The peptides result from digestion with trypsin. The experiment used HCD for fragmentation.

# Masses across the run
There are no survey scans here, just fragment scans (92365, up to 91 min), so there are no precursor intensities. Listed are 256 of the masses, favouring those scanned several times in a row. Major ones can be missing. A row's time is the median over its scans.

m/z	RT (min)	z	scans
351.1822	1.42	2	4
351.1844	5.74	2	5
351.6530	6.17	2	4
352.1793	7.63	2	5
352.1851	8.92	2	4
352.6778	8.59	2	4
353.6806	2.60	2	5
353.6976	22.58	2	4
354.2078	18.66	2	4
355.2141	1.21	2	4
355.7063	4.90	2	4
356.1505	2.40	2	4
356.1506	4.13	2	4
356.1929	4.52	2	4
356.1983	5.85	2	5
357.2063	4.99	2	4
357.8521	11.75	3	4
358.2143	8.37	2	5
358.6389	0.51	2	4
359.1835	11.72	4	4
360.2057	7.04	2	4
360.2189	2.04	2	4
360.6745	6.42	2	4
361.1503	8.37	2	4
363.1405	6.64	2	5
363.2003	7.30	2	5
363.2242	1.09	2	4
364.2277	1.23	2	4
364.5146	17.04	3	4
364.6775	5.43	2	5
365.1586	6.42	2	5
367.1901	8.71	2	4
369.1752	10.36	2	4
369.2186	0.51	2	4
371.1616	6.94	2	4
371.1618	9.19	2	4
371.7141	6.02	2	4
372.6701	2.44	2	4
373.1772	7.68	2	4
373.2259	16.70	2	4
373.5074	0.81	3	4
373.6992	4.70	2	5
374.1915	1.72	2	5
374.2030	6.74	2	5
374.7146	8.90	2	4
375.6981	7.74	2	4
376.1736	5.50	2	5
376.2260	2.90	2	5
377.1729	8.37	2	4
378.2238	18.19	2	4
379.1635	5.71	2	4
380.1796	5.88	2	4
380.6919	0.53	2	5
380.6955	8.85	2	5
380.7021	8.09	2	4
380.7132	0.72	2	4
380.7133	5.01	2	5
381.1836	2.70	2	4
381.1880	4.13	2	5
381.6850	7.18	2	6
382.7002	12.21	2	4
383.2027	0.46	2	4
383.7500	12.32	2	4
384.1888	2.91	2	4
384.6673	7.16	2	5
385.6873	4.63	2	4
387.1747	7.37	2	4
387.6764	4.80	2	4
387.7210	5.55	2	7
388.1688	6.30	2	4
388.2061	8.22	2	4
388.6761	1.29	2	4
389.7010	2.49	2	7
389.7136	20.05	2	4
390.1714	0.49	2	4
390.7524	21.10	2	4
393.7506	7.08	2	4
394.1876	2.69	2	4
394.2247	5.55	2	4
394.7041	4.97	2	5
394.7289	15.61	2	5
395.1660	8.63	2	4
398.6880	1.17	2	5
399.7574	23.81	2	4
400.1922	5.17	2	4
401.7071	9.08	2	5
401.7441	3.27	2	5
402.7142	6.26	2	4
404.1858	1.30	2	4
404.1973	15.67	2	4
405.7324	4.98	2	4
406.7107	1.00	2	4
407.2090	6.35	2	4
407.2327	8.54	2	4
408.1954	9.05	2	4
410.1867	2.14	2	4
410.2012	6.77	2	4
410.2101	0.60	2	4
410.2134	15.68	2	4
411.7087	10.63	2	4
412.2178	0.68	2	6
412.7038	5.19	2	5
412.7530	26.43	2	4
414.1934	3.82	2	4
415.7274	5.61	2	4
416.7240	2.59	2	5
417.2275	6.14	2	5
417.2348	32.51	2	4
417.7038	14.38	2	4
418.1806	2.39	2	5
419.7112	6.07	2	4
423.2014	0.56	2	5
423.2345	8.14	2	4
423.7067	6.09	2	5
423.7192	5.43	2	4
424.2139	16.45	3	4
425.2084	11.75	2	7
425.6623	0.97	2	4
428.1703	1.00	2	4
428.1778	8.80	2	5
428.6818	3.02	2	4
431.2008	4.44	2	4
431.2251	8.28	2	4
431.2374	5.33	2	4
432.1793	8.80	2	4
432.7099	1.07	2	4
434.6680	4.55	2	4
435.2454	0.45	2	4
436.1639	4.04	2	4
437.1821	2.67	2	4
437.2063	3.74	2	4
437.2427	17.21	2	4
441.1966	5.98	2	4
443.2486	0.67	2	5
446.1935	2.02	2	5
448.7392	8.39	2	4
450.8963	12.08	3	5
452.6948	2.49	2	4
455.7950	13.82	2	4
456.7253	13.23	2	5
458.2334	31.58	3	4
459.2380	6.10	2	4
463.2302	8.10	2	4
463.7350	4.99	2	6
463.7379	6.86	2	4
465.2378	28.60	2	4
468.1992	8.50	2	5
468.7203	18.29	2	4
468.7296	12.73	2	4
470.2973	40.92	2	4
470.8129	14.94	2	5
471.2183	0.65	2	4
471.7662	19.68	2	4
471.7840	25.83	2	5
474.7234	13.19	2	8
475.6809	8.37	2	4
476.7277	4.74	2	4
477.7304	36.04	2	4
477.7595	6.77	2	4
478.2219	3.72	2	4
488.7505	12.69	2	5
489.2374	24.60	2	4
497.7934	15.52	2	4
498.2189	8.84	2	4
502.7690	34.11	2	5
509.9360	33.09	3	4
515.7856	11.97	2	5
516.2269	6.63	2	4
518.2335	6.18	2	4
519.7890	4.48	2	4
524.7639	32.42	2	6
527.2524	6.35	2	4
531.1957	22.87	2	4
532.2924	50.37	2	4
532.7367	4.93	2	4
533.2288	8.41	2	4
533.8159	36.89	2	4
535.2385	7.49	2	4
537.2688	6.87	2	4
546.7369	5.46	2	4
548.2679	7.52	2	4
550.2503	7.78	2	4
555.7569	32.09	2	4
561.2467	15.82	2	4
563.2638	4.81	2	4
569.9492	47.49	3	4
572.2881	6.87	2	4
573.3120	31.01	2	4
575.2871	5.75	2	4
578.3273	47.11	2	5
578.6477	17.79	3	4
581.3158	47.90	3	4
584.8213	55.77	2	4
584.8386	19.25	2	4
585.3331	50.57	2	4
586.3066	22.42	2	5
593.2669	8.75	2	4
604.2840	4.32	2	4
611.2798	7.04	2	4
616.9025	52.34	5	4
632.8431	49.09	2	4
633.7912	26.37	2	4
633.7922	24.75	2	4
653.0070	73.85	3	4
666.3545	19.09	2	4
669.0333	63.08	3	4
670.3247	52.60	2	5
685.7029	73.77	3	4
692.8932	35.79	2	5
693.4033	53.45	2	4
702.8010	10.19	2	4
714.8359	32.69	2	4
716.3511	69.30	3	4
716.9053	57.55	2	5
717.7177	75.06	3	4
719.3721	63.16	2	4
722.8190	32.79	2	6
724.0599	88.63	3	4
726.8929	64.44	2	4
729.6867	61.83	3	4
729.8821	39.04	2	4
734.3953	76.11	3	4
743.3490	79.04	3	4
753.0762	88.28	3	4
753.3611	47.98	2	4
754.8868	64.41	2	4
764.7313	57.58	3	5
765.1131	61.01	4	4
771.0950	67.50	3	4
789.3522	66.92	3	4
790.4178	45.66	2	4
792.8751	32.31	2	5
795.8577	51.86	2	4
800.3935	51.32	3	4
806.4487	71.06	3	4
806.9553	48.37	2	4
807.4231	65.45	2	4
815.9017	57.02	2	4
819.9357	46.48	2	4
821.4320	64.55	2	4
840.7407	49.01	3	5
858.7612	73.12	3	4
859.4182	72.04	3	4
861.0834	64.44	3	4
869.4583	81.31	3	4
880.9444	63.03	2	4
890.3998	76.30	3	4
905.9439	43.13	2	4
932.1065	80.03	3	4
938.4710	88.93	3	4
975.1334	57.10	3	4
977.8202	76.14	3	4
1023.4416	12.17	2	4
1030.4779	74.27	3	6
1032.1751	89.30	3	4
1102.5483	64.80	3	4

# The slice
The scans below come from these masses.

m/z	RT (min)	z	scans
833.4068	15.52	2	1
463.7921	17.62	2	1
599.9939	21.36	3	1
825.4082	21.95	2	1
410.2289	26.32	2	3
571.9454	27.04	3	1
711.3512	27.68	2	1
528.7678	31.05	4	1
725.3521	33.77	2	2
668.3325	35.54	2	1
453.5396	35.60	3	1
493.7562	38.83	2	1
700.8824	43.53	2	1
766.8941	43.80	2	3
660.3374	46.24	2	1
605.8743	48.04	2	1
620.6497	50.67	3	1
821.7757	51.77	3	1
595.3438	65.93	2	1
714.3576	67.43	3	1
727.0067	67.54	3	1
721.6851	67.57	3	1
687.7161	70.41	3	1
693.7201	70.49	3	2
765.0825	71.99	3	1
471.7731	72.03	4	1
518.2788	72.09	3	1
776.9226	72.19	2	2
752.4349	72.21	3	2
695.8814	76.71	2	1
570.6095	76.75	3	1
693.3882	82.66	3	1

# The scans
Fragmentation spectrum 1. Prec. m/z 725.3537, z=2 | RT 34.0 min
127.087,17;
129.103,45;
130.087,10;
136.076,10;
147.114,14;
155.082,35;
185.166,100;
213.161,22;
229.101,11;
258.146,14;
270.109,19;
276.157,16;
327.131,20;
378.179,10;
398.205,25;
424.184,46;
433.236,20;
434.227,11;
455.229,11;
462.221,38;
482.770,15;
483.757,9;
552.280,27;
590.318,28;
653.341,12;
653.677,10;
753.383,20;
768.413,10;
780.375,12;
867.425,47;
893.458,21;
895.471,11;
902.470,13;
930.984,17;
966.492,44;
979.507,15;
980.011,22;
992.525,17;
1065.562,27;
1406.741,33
Putative peptide: SNNGLMNTLATEGK
Chance of being right: 60%
Other contenders: nothing close
Matched peaks: y1-18 = 129.103, y1 = 147.114, y4 = 434.227, y1-17 = 130.087
Probably co-isolated: VIPGPGDKPMIVVNYKGEEK [z=3] - b2 = 213.161, y2 = 276.157, y4 = 462.221, y5 = 590.318, y6 = 753.383, y7 = 867.425, y8 = 966.492, b10 = 992.525, y9 = 1065.562, y12 = 1406.741

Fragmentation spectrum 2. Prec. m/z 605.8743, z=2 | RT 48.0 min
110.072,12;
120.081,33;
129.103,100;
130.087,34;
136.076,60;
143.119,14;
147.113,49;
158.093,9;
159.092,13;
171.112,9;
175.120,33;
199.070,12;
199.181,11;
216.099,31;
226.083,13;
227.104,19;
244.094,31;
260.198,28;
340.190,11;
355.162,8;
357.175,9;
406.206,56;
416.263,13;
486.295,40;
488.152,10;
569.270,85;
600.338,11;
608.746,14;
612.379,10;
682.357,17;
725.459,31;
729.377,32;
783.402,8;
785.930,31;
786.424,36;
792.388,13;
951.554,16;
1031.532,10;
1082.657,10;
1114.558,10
Putative peptide: KGLEALLPELK
Chance of being right: 99%
Other contenders: nothing close
Matched peaks: y1-18 = 129.103, y1 = 147.113, y4 = 486.295, y1-17 = 130.087, b7 = 725.459, y2 = 260.198, b9 = 951.554, internal LPE = 340.190, b6 = 612.379, y10 = 1082.657

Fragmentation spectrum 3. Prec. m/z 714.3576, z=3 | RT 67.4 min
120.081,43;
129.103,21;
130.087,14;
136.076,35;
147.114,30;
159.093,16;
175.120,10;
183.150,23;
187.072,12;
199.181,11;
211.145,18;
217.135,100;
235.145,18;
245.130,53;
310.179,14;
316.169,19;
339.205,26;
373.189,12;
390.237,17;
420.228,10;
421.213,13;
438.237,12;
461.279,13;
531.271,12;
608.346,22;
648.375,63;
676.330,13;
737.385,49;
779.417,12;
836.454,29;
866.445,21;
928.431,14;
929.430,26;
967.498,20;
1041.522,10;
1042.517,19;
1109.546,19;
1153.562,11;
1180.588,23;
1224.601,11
Putative peptide: VYGLNEIQAGEMVEFASGVK
Chance of being right: 99%
Other contenders: nothing close
Matched peaks: b2-18 = 245.130, y7 = 737.385, immonium F = 120.081, immonium Y = 136.076, y1 = 147.114, y8 = 836.454, y6 = 608.346, y1-18 = 129.103, y9 = 967.498, a2 = 235.145, y4 = 390.237, y1-17 = 130.087, b6 = 676.330, y5 = 461.279, internal GE = 187.072, y11 = 1153.562, y12 = 1224.601

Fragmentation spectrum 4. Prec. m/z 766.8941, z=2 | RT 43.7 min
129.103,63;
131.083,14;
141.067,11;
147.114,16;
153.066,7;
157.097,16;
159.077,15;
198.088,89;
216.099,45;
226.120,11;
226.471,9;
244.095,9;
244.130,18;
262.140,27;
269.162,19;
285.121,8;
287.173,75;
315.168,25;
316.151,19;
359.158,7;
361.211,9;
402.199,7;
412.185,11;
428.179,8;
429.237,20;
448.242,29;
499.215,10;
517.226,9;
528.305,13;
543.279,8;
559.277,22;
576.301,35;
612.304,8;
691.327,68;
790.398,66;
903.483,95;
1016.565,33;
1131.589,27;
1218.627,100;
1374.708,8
Putative peptide: ASGVSDILVDQSVDK
Chance of being right: 99%
Other contenders: nothing close
Matched peaks: y11 = 1218.627, y8 = 903.483, b3-18 = 198.088, a4 = 287.173, y6 = 691.327, y7 = 790.398, y1-18 = 129.103, b3 = 216.099, y5 = 576.301, y9 = 1016.565, y4 = 448.242, y10 = 1131.589, y2 = 262.140, b4 = 315.168, y5-17 = 559.277, internal SDIL = 429.237, internal SDI = 316.151, y2-18 = 244.130, y1 = 147.114, internal GV = 157.097, b2 = 159.077, a2 = 131.083, b2-18 = 141.067, b6-18 = 499.215, y3 = 361.211, b6 = 517.226, internal DQ = 244.095, y13 = 1374.708, b7-18 = 612.304, internal GVSD = 359.158, b5 = 402.199

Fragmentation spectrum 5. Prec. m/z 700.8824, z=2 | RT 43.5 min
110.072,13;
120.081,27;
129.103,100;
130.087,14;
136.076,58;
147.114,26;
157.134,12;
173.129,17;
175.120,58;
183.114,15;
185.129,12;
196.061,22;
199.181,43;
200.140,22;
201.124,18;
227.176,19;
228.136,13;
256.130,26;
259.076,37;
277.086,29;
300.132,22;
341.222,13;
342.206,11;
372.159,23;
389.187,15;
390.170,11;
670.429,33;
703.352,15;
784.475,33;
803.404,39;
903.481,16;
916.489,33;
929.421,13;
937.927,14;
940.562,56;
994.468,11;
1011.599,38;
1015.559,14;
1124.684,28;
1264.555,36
Putative peptide: EM[+15.9949]LAGVNPVVISR
Chance of being right: 99%
Other contenders: nothing close
Matched peaks: y1 = 175.120, y9 = 940.562, y10 = 1011.599, b2-18 = 259.076, y6 = 670.429, y7 = 784.475, b2 = 277.086, y11 = 1124.684, b3-18 = 372.159, internal M[+15.9949]LAG = 389.187, internal LAGV = 341.222, internal AGV = 228.136, b3 = 390.170

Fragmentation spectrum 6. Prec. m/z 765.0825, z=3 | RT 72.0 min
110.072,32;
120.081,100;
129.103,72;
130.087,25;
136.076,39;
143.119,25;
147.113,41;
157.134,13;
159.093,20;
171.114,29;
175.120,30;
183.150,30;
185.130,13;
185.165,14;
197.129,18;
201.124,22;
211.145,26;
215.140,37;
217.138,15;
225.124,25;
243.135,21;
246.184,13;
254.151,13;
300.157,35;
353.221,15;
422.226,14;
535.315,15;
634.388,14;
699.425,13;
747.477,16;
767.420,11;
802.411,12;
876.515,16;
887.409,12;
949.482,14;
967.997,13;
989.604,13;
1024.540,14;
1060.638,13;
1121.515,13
Putative peptide: LGELVLLEQPFIKDDSVLVK with a calcium ion in place of two protons (+37.947 Da) (unlocalised)
Chance of being right: 40%
Other contenders: nothing close
Matched peaks: immonium F = 120.081, y1-18 = 129.103, y1 = 147.113, b3 = 300.157, b2 = 171.114, a2 = 143.119, y1-17 = 130.087, b18^2 = 1024.540, b17^2 = 967.997, y2 = 246.184

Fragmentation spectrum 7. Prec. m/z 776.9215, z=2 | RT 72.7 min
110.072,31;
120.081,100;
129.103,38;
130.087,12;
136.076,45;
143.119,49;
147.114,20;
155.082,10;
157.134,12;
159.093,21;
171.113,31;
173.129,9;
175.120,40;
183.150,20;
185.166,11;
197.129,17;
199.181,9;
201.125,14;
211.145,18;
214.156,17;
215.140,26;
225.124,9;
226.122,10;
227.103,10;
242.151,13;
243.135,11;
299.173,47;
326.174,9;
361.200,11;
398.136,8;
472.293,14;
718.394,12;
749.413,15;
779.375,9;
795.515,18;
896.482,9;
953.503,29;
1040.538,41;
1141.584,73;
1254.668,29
Putative peptide: GIQITSGFFQLWR
Chance of being right: 45%
Other contenders: GIQITSGFFQIWR - 45%
Matched peaks, assuming the first: immonium F = 120.081, y9 = 1141.584, a2 = 143.119, b3 = 299.173, y8 = 1040.538, y1 = 175.120, b2 = 171.113, y7 = 953.503, y10 = 1254.668, internal IT = 215.140, immonium W = 159.093, internal IT-18 = 197.129, internal IQ-28 = 214.156, y5 = 749.413, internal IQ = 242.151, y2 = 361.200, y6 = 896.482

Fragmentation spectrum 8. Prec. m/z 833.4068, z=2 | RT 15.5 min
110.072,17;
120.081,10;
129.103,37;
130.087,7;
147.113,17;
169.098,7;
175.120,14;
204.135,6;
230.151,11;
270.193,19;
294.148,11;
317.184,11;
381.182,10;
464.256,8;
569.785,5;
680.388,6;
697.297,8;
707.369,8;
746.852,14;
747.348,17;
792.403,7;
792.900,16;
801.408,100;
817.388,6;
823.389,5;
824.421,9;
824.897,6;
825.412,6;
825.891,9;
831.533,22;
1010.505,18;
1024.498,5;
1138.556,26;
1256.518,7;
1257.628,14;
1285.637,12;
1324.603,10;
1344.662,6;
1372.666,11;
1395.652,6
Putative peptide: RLPGQQSGGEQFSM[+15.9949]K
Chance of being right: 99%
Other contenders: nothing close
Matched peaks: parent-64^2 = 801.408, y1-18 = 129.103, b11 = 1138.556, b2 = 270.193, b10 = 1010.505, y1 = 147.113, b12 = 1285.637, b13 = 1372.666, y3-64 = 317.184, y2 = 294.148, y2-64 = 230.151, y3 = 381.182, immonium F = 120.081, y1-17 = 130.087, b6 = 680.388, parent-17^2 = 824.897, a13 = 1344.662, b11^2 = 569.785

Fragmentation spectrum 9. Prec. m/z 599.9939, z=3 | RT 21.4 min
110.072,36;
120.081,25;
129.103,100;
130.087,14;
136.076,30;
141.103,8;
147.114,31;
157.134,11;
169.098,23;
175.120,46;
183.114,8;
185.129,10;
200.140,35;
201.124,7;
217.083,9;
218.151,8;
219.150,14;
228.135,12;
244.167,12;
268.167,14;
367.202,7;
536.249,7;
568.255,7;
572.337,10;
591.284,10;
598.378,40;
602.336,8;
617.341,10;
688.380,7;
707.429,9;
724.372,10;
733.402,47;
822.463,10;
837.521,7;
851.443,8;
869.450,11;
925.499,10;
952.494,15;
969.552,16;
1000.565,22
Putative peptide: unassigned

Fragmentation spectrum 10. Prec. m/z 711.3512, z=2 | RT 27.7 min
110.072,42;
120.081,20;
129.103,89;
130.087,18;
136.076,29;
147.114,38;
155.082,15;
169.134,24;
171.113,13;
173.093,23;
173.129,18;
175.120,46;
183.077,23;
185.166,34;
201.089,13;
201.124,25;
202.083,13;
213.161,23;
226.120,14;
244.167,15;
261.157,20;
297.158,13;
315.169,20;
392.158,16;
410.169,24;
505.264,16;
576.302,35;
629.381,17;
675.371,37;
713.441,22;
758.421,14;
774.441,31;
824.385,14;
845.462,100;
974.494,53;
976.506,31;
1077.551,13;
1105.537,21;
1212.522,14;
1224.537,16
Putative peptide: EAGSTMAVVAEQTK
Chance of being right: 99%
Other contenders: nothing close
Matched peaks: y1-18 = 129.103, y1 = 147.114, y6 = 675.371, y5 = 576.302, y7 = 774.441, b2-18 = 183.077, a2 = 173.093, y1-17 = 130.087, y4 = 505.264, b2 = 201.089

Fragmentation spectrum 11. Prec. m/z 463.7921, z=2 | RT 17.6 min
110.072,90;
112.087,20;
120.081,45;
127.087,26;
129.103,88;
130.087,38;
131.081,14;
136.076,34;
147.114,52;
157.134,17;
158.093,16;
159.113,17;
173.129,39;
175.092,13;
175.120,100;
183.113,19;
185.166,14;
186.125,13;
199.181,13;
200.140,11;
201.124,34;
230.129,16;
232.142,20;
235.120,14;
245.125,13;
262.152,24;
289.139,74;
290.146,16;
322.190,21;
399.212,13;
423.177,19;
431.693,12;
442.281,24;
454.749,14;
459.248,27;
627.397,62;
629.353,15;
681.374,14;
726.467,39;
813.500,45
Putative peptide: LSVGIRPGK
Chance of being right: 99%
Other contenders: nothing close
Matched peaks: y1-18 = 129.103, y6 = 627.397, y1 = 147.114, y8 = 813.500, y7 = 726.467, a2 = 173.129, y1-17 = 130.087, b2 = 201.124, immonium R-17 = 112.087, b2-18 = 183.113, y2-18 = 186.125

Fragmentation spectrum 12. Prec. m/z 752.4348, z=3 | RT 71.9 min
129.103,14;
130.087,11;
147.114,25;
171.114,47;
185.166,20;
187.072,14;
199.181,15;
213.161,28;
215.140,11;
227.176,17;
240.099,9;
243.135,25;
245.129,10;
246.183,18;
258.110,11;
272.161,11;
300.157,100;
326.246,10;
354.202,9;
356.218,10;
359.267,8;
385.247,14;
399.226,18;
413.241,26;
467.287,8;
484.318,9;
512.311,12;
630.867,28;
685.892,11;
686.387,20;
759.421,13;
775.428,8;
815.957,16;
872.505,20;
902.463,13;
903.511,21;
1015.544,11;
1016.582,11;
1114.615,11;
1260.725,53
Putative peptide: LGELVLLEQPFIKDDSVLVK
Chance of being right: 99%
Other contenders: nothing close
Matched peaks: b3 = 300.157, y11 = 1260.725, b2 = 171.114, y11^2 = 630.867, internal LV = 213.161, b4 = 413.241, y1 = 147.114, internal EL = 243.135, y8 = 903.511, y15^2 = 872.505, internal LV-28 = 185.166, y12-17^2 = 686.387, y2 = 246.183, internal GELV = 399.226, internal LL = 227.176, y14^2 = 815.957, internal LL-28 = 199.181, y1-18 = 129.103, a4 = 385.247, internal GE = 187.072, y13^2 = 759.421, b5 = 512.311, a3 = 272.161, y1-17 = 130.087, internal EQ = 258.110, internal EL-28 = 215.140, y12-18^2 = 685.892, internal LVL = 326.246, internal PF = 245.129, internal LLE = 356.218, internal EQ-18 = 240.099, a5 = 484.318, y7 = 775.428, y3 = 359.267

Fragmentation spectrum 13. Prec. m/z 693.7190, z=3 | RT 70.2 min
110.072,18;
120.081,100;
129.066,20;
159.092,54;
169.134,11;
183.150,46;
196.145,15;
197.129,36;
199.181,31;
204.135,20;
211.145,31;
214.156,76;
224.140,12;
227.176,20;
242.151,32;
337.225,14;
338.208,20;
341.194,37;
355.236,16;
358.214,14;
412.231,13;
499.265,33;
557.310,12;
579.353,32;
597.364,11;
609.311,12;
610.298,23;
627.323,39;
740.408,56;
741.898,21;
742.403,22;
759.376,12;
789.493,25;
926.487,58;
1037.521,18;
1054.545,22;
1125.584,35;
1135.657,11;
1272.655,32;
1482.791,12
Putative peptide: QILIEPIFAQWIQSAHGK
Chance of being right: 99%
Other contenders: nothing close
Matched peaks: immonium F = 120.081, a2 = 214.156, y8 = 926.487, y7 = 740.408, immonium W = 159.092, internal PI-28 = 183.150, y6 = 627.323, y3 = 341.194, y10 = 1125.584, y5 = 499.265, b5-18 = 579.353, b2 = 242.151, y11 = 1272.655, internal IL-28 = 199.181, internal PI = 211.145, b7-18 = 789.493, y6-17 = 610.298, y13^2+i = 742.403, y9 = 1054.545, y13^2 = 741.898, y2 = 204.135, internal IL = 227.176, b3-17 = 338.208, y9-17 = 1037.521, immonium H = 110.072, b3 = 355.236, internal PIF = 358.214, b3-18 = 337.225, y4 = 412.231, internal PIFAQ = 557.310, b2-18 = 224.140, y13 = 1482.791, y6-18 = 609.311, b5 = 597.364, b10-18 = 1135.657

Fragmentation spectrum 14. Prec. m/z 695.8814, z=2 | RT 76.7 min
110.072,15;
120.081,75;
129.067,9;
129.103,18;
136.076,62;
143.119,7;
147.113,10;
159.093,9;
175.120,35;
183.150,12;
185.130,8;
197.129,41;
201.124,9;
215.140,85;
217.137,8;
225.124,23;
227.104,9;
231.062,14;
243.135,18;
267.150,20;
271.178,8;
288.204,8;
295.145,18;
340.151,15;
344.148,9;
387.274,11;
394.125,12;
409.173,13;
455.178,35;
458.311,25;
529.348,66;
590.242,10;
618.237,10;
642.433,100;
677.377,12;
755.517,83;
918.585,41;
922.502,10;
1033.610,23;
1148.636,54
Putative peptide: ELDDYLLAAVIR
Chance of being right: 99%
Other contenders: nothing close
Matched peaks: y6 = 642.433, a2 = 215.140, y7 = 755.517, y5 = 529.348, immonium Y = 136.076, y10 = 1148.636, y8 = 918.585, b4-18 = 455.178, y1 = 175.120, y4 = 458.311, y9 = 1033.610, b2-18 = 225.124, b2 = 243.135, b3-18 = 340.151, internal DD = 231.062, internal DDY = 394.125, y3 = 387.274, internal LDD = 344.148, y2 = 288.204, y2-17 = 271.178, internal LA = 185.130

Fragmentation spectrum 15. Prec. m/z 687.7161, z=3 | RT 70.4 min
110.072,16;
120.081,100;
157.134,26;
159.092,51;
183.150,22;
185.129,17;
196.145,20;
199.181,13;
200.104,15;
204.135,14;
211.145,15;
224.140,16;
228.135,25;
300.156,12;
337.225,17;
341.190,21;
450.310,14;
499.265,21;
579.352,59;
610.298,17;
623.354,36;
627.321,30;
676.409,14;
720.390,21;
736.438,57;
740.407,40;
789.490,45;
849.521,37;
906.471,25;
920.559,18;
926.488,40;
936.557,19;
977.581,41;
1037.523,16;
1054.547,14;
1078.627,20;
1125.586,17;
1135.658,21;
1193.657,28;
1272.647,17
Relative to scan 13, the neutral mass is about 18.01 Da lighter. Recurring here: scan 13's y3, y5, y6, y7, y8, y9, y10 and y11. Moved by the same mass: scan 13's b5 to 579.352.
Putative peptide: QILIE[-18.0106]PIFAQWIQSAHGK
Chance of being right: 75%
Other contenders: nothing close
Matched peaks: immonium F = 120.081, b5 = 579.352, immonium W = 159.092, b7 = 789.490, y8 = 926.488, y7 = 740.407, y6 = 627.321, internal PI-28 = 183.150, y5 = 499.265, y3 = 341.190, b10 = 1135.658, b8 = 936.557, y11 = 1272.647, y10 = 1125.586, y6-17 = 610.298, b3-18 = 337.225, immonium H = 110.072, b2-18 = 224.140, y9-17 = 1037.523, internal PI = 211.145, internal AQ = 200.104, b6 = 676.409, b4-18 = 450.310, y9 = 1054.547, y2 = 204.135

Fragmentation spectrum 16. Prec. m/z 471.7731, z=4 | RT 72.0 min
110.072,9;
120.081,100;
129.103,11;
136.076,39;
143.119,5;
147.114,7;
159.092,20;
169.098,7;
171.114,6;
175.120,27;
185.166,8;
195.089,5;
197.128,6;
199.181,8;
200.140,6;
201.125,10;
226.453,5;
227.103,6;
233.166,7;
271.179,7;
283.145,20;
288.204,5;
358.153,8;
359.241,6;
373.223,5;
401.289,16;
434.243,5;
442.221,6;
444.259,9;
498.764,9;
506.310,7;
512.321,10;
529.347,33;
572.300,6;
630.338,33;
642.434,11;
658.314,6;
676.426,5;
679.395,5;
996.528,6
Putative peptide: HKVPEYLEFVIQLIR
Chance of being right: 98%
Other contenders: nothing close
Matched peaks: immonium F = 120.081, immonium Y = 136.076, y4 = 529.347, y1 = 175.120, y3 = 401.289, y5 = 642.434, y4-17 = 512.321, b8^2 = 498.764, immonium H = 110.072, y2-17 = 271.179, internal PE = 227.103, b8 = 996.528, internal VP = 197.128, b9^2 = 572.300, b7^2 = 434.243, y2 = 288.204

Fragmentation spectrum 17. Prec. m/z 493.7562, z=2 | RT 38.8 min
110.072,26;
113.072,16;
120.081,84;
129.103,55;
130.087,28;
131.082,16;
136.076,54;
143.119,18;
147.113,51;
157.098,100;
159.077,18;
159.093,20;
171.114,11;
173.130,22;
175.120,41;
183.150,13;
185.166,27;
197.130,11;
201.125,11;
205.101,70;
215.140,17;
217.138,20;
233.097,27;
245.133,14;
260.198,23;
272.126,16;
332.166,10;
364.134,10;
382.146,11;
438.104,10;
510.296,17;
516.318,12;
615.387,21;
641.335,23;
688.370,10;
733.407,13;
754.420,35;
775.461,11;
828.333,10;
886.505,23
Putative peptide: TMIMSYIK
Chance of being right: 99%
Other contenders: nothing close
Matched peaks: a2 = 205.101, y1-18 = 129.103, immonium Y = 136.076, y1 = 147.113, y6 = 754.420, y1-17 = 130.087, b2 = 233.097, y5 = 641.335, y2 = 260.198, y4 = 510.296, internal MSY = 382.146, internal IMS = 332.166, internal MSY-18 = 364.134
Probably co-isolated: VGDVVELVR [z=2] - b2 = 157.098, y1 = 175.120, b3 = 272.126, y4 = 516.318, y5 = 615.387, y8 = 886.505

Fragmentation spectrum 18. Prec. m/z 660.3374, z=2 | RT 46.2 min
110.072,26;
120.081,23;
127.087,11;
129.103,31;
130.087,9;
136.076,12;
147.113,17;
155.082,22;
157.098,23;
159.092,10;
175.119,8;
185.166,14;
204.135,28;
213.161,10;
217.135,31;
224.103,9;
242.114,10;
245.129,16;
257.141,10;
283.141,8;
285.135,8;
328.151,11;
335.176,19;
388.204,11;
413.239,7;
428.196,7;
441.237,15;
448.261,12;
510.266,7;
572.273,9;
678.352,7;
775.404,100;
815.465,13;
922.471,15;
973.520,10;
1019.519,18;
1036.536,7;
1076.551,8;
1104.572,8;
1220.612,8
Putative peptide: VGSGPFPTEIMGK
Chance of being right: 70%
Other contenders: VGSGPFPTELMGK - 30%
Matched peaks, assuming the first: y7 = 775.404, internal PF-28 = 217.135, a2 = 129.103, y2 = 204.135, b2 = 157.098, immonium F = 120.081, internal GP = 155.082, y3 = 335.176, y9 = 1019.519, y1 = 147.113, internal PF = 245.129, y8 = 922.471, internal PTEI = 441.237, y4 = 448.261, internal PTE = 328.151, internal GP-28 = 127.087, y7^2 = 388.204, internal SGP = 242.114, y1-17 = 130.087, internal PFPTE = 572.273, internal SGP-18 = 224.103, y10 = 1076.551, y12 = 1220.612, b4-18 = 283.141, y6 = 678.352, y9^2 = 510.266

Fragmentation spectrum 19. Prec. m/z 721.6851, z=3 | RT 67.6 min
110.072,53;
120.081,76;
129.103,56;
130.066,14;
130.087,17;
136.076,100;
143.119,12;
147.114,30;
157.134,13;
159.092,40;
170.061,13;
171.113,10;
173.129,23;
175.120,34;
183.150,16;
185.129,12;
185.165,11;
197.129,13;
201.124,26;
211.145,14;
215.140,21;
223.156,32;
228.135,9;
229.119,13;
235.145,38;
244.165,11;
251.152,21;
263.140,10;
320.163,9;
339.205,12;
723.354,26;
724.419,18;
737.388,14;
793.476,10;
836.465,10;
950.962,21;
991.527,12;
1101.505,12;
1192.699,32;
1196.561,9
Putative peptide: VYGLNEIQAGEMVEFASGVK, carrying a sodium ion in place of a proton (+21.982 Da) at an undetermined site
Chance of being right: 40%
Other contenders: nothing close
Matched peaks: immonium Y = 136.076, immonium F = 120.081, y1-18 = 129.103, a2 = 235.145, y1 = 147.114, y18^2 = 950.962, y1-17 = 130.087, y7 = 737.388, y10-17 = 1101.505, b2 = 263.140, b3 = 320.163, b11 = 1196.561

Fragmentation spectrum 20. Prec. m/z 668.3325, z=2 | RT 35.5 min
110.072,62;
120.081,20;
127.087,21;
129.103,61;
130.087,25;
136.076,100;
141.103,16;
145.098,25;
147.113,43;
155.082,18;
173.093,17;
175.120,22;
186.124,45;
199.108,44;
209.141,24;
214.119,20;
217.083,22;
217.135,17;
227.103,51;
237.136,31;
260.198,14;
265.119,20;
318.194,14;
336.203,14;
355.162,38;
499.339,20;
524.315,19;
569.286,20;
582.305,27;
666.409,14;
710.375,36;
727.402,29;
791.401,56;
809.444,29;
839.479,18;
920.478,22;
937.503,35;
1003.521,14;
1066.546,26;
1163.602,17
Putative peptide: VGSGPFPTEIM[+15.9949]GK
Chance of being right: 40%
Other contenders: VGSGPFPTELM[+15.9949]GK - 15%
Matched peaks, assuming the first: a2 = 129.103, y7 = 791.401, y2-18 = 186.124, y1 = 147.113, y7-64 = 727.402, y1-17 = 130.087, immonium F = 120.081
Probably co-isolated: ATPEQVADYTLK [z=2] - b2 = 173.093, y2 = 260.198, y6 = 710.375, y7 = 809.444, y8 = 937.503, y9 = 1066.546, y10 = 1163.602

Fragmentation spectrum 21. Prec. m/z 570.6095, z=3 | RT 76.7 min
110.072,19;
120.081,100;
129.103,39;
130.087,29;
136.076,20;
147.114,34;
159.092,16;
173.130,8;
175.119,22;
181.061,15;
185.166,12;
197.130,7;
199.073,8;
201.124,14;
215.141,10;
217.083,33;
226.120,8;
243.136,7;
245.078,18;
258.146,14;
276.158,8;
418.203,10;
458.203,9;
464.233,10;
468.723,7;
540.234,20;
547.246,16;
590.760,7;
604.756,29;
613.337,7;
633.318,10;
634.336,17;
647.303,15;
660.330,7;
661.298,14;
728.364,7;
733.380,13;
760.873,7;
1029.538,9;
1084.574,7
Putative peptide: DESIASLPIDELIEK with a calcium ion in place of two protons (+37.947 Da) (unlocalised)
Chance of being right: 40%
Other contenders: nothing close
Matched peaks: y1-18 = 129.103, y1 = 147.114, a2 = 217.083, y1-17 = 130.087, b2 = 245.078, y2-18 = 258.146, y13^2 = 733.380, y11^2 = 633.318, y2 = 276.158

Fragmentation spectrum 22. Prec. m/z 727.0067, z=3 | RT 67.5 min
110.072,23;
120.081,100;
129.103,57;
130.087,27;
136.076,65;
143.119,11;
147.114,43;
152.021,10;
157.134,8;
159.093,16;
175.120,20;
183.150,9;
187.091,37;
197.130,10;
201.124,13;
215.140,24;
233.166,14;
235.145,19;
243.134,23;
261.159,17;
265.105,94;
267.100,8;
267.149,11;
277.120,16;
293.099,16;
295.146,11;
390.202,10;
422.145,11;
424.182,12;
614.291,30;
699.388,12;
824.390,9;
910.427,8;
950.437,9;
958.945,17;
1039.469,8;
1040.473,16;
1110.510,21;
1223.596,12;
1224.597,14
Putative peptide: VYGLNEIQAGEMVEFASGVK with a calcium ion in place of two protons (+37.947 Da) (unlocalised)
Chance of being right: 40%
Other contenders: nothing close
Matched peaks: immonium F = 120.081, immonium Y = 136.076, y1-18 = 129.103, y1 = 147.114, y1-17 = 130.087, a2 = 235.145, y18^2 = 958.945, y19^2 = 1040.473, y12 = 1224.597, y18-17^2 = 950.437

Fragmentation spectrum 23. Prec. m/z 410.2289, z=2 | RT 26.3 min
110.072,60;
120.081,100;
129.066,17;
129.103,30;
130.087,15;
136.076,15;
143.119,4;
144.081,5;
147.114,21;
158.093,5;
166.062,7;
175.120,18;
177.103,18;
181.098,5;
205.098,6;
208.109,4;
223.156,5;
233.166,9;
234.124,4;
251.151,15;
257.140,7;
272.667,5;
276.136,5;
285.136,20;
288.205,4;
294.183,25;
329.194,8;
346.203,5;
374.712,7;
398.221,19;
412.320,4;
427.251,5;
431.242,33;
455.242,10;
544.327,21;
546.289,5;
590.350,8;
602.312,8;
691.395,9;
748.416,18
Putative peptide: AGFIHFK
Chance of being right: 99%
Other contenders: nothing close
Matched peaks: immonium F = 120.081, immonium H = 110.072, y3 = 431.242, y1-18 = 129.103, y2 = 294.183, y1 = 147.114, y4 = 544.327, internal HF = 285.136, internal FIH = 398.221, y6 = 748.416, internal GF-28 = 177.103, b2 = 129.066, internal IH = 251.151, y1-17 = 130.087, internal GFIH = 455.242, y5 = 691.395, internal HF-28 = 257.140, y6^2 = 374.712, internal GF = 205.098, b3 = 276.136, y5^2 = 346.203, internal IH-28 = 223.156, y4^2 = 272.667

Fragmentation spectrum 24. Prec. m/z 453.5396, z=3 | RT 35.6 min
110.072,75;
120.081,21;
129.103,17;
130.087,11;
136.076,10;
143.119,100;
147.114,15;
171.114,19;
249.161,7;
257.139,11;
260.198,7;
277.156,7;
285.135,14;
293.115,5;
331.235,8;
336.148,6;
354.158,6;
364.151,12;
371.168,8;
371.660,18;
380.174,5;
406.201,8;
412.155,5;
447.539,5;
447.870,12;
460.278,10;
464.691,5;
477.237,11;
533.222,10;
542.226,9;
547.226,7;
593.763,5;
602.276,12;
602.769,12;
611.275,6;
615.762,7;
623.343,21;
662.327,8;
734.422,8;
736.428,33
Putative peptide: HFSVEGQLEFK and a calcium ion in place of two protons (+37.947 Da), position not fixed by the fragments
Chance of being right: 90%
Other contenders: nothing close
Matched peaks: immonium H = 110.072, immonium F = 120.081, y6-17^2 = 371.660, y1-18 = 129.103, y1 = 147.114, b2 = 285.135, y10-17^2 = 602.769, parent-17^3 = 447.870, y10-18^2 = 602.276, y1-17 = 130.087, a2 = 257.139, b9^2 = 533.222, y6-18^2 = 371.168, y2-17 = 277.156, y10^2 = 611.275, b3-18 = 354.158, y6^2 = 380.174, parent-18^3 = 447.539

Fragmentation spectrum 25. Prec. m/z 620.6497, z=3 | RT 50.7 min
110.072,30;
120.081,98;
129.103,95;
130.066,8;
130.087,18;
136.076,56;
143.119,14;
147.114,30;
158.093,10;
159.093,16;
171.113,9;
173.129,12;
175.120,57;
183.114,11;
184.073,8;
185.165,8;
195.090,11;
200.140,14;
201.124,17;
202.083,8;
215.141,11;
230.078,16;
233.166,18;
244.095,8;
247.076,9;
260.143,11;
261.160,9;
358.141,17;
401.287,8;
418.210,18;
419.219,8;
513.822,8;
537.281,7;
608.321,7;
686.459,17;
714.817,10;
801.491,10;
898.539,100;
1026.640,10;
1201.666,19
Putative peptide: NDQVDMMKPDATIILR
Chance of being right: 99%
Other contenders: nothing close
Matched peaks: y8 = 898.539, y1 = 175.120, b3 = 358.141, y6 = 686.459, b2 = 230.078, y9 = 1026.640, y7 = 801.491, y1-17 = 158.093, a2 = 202.083, y3 = 401.287, y9^2 = 513.822

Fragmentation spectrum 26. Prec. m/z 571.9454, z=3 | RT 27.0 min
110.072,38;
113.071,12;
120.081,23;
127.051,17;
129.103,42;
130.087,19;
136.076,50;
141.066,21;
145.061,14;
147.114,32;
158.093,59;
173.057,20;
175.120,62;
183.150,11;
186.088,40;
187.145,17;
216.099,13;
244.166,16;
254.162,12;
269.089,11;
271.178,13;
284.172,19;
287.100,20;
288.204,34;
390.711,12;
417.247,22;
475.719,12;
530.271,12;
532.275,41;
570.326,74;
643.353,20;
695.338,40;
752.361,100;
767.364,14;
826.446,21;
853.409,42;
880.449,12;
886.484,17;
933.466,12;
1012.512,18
Putative peptide: NAGGAIAM[+15.9949]DADATAALHK
Chance of being right: 90%
Other contenders: nothing close
Matched peaks: a2 = 158.093, y1-18 = 129.103, b2 = 186.088, immonium H = 110.072, y1 = 147.114, y8 = 826.446, y2 = 284.172, y1-17 = 130.087, y10 = 1012.512, y9-17 = 880.449

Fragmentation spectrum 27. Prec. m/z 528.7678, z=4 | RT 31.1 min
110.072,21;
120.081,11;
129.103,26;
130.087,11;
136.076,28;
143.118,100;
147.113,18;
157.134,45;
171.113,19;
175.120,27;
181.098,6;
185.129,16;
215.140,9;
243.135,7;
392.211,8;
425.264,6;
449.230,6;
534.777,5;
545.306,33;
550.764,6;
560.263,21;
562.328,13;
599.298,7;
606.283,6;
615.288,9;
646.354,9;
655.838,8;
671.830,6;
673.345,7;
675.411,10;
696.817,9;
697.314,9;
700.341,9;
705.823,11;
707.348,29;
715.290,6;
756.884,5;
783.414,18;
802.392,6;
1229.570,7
Putative peptide: RGMSQLELEDAVHDDLKR
Chance of being right: 90%
Other contenders: nothing close
Matched peaks: y1 = 175.120, b5 = 560.263, immonium H = 110.072, y6 = 783.414, y5 = 646.354, y11^2 = 655.838, y6^2 = 392.211, b6 = 673.345, y10^2 = 599.298, b7 = 802.392, y9^2 = 534.777

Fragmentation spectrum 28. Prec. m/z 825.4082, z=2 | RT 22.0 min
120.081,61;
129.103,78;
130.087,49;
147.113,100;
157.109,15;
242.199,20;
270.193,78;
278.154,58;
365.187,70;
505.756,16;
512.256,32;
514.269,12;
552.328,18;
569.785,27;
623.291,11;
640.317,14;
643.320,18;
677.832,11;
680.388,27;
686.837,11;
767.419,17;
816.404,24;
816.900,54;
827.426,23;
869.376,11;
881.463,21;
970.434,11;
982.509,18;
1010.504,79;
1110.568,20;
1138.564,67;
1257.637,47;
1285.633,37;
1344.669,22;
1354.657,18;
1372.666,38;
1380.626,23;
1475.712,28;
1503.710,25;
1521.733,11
Against scan 8, this peptide measures about 16.00 Da lighter. The peaks in common include scan 8's b2, b6, b10, b11, b11^2, b12, b13 and y1. Shifted by that mass: scan 8's y2 to 278.154, y3 to 365.187.
Putative peptide: RLPGQQSGGEQFSMK
Chance of being right: 99%
Other contenders: nothing close
Matched peaks: y1 = 147.113, b10 = 1010.504, y1-18 = 129.103, b2 = 270.193, y3 = 365.187, b11 = 1138.564, immonium F = 120.081, y2 = 278.154, parent-17^2 = 816.900, y1-17 = 130.087, a12 = 1257.637, b13 = 1372.666, b12 = 1285.633, y4 = 512.256, y14-18 = 1475.712, b11^2 = 569.785, b6 = 680.388, b14 = 1503.710, parent-18^2 = 816.404, y13 = 1380.626, a13 = 1344.669, b9 = 881.463, a2 = 242.199, a11 = 1110.568, b13-18 = 1354.657, b5 = 552.328, b12^2 = 643.320, a10 = 982.509, b7 = 767.419, b10^2 = 505.756, y5 = 640.317, y9 = 970.434, y5-17 = 623.291, b13-18^2 = 677.832, b13^2 = 686.837

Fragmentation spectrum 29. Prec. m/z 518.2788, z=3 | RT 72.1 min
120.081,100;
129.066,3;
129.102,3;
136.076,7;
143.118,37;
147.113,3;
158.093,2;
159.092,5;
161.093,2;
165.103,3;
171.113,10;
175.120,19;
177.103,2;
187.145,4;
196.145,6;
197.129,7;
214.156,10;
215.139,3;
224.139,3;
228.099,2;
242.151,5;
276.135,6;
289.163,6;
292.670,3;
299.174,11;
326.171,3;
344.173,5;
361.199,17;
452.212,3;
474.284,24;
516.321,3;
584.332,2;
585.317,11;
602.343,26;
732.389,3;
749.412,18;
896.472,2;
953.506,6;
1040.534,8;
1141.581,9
Putative peptide: GIQITSGFFQLWR
Chance of being right: 50%
Other contenders: GIQITSGFFQIWR - 50%
Matched peaks, assuming the first: immonium F = 120.081, a2 = 143.118, y4 = 602.343, y3 = 474.284, y1 = 175.120, y5 = 749.412, y2 = 361.199, y4-17 = 585.317, b3 = 299.174, internal IQ-28 = 214.156, b2 = 171.113, y9 = 1141.581, y8 = 1040.534, internal IT-18 = 197.129, y7 = 953.506, internal FQ = 276.135, internal IQ = 242.151, y2-17 = 344.173, immonium W = 159.092, internal IT-28 = 187.145, y5-17 = 732.389, internal IT = 215.139, y4-18 = 584.332, y1-17 = 158.093

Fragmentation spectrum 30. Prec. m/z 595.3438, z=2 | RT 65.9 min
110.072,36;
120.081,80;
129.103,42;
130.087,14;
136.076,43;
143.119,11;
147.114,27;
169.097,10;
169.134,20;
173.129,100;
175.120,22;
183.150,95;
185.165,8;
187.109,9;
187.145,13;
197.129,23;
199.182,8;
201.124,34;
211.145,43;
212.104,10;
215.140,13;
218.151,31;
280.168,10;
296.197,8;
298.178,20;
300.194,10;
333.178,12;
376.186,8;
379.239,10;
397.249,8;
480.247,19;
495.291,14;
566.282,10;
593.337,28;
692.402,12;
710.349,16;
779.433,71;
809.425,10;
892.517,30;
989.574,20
Putative peptide: SLPLSVLFDAK
Chance of being right: 99%
Other contenders: nothing close
Matched peaks: a2 = 173.129, internal LP-28 = 183.150, immonium F = 120.081, y7 = 779.433, internal LP = 211.145, y1-18 = 129.103, b2 = 201.124, y2 = 218.151, y8 = 892.517, y5 = 593.337, y1 = 147.114, b3 = 298.178, y9 = 989.574, y4 = 480.247, y9^2 = 495.291, y1-17 = 130.087, y3 = 333.178, y6 = 692.402, internal LSV = 300.194, b3-18 = 280.168, internal SV-18 = 169.097, internal SV = 187.109, internal LFD = 376.186, internal PLSV = 397.249

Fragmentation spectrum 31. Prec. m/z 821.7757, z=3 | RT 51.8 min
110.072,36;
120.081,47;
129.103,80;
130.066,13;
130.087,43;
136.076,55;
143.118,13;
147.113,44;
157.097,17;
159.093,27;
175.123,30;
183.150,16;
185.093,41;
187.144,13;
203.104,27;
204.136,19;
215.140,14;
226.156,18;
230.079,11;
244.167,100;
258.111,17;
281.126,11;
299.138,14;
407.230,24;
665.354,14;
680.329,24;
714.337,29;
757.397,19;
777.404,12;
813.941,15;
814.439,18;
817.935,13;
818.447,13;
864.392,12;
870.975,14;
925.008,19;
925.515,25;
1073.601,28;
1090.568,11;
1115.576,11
Putative peptide: TTNPSITLLYRPGHYDILYPK picked at isotope +1
Chance of being right: 90%
Other contenders: nothing close
Matched peaks: y2 = 244.167, y1-18 = 129.103, immonium Y = 136.076, y1 = 147.113, y1-17 = 130.087, b2-18 = 185.093, immonium H = 110.072, y18^2 = 1073.601, b2 = 203.104, y15^2+i = 925.515, y3 = 407.230, y15^2 = 925.008, y2-18 = 226.156, b3-18 = 299.138, internal IT = 215.140, y13^2 = 817.935, internal IT-28 = 187.144

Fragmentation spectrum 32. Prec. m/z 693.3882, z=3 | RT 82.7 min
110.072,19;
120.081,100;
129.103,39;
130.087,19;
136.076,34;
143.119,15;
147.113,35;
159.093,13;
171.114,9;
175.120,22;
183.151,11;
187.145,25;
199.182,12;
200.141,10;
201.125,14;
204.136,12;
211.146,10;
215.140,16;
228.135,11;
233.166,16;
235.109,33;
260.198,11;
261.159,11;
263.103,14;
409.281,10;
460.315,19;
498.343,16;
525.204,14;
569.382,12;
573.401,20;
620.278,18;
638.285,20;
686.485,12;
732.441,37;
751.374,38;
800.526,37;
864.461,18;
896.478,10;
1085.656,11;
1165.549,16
Putative peptide: DNGHTILLEDGINLLSIIK
Chance of being right: 99%
Other contenders: nothing close
Matched peaks: y1-18 = 129.103, b7 = 751.374, y7 = 800.526, y1 = 147.113, y3^2 = 187.145, b6 = 638.285, y5 = 573.401, y1-17 = 130.087, immonium H = 110.072, y4 = 460.315, b6-18 = 620.278, b8 = 864.461, internal TI = 215.140, b11 = 1165.549, internal GI-28 = 143.119, b5 = 525.204, internal LS = 201.125, b5^2 = 263.103, y6 = 686.485, y2 = 260.198, internal IN = 228.135, y10 = 1085.656, internal IN-28 = 200.141, internal GI = 171.114

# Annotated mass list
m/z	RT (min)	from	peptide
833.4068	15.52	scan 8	RLPGQQSGGEQFSM[+15.9949]K
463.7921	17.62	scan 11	LSVGIRPGK
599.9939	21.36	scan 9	no label
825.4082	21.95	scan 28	RLPGQQSGGEQFSMK
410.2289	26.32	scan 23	AGFIHFK
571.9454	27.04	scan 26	NAGGAIAM[+15.9949]DADATAALHK
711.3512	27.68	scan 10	EAGSTMAVVAEQTK
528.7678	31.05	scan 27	RGMSQLELEDAVHDDLKR
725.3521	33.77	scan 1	SNNGLMNTLATEGK (uncertain)
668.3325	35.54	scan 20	VGSGPFPTEIM[+15.9949]GK (only a guess)
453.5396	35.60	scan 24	HFSVEGQLEFK with a calcium ion in place of two protons (+37.947 Da); the site is not settled
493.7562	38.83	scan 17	TMIMSYIK
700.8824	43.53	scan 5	EM[+15.9949]LAGVNPVVISR
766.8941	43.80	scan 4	ASGVSDILVDQSVDK
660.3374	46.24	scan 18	VGSGPFPTEIMGK (I or L uncertain)
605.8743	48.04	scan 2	KGLEALLPELK
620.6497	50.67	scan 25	NDQVDMMKPDATIILR
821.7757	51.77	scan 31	TTNPSITLLYRPGHYDILYPK picked at isotope +1
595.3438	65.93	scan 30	SLPLSVLFDAK
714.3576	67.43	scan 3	VYGLNEIQAGEMVEFASGVK
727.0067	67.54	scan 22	VYGLNEIQAGEMVEFASGVK and a calcium ion in place of two protons (+37.947 Da), position not fixed by the fragments (only a guess)
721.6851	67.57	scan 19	VYGLNEIQAGEMVEFASGVK plus a sodium ion in place of a proton (+21.982 Da), site not determined (only a guess)
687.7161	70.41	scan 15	QILIE[-18.0106]PIFAQWIQSAHGK (uncertain)
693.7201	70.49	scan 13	QILIEPIFAQWIQSAHGK
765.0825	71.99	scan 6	LGELVLLEQPFIKDDSVLVK and a calcium ion in place of two protons (+37.947 Da), position not fixed by the fragments (only a guess)
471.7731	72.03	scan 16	HKVPEYLEFVIQLIR
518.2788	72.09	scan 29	GIQITSGFFQLWR (I or L uncertain)
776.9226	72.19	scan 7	GIQITSGFFQLWR (I or L uncertain)
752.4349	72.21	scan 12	LGELVLLEQPFIKDDSVLVK
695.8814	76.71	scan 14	ELDDYLLAAVIR
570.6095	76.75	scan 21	DESIASLPIDELIEK with a calcium ion in place of two protons (+37.947 Da) (unlocalised) (only a guess)
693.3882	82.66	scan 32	DNGHTILLEDGINLLSIIK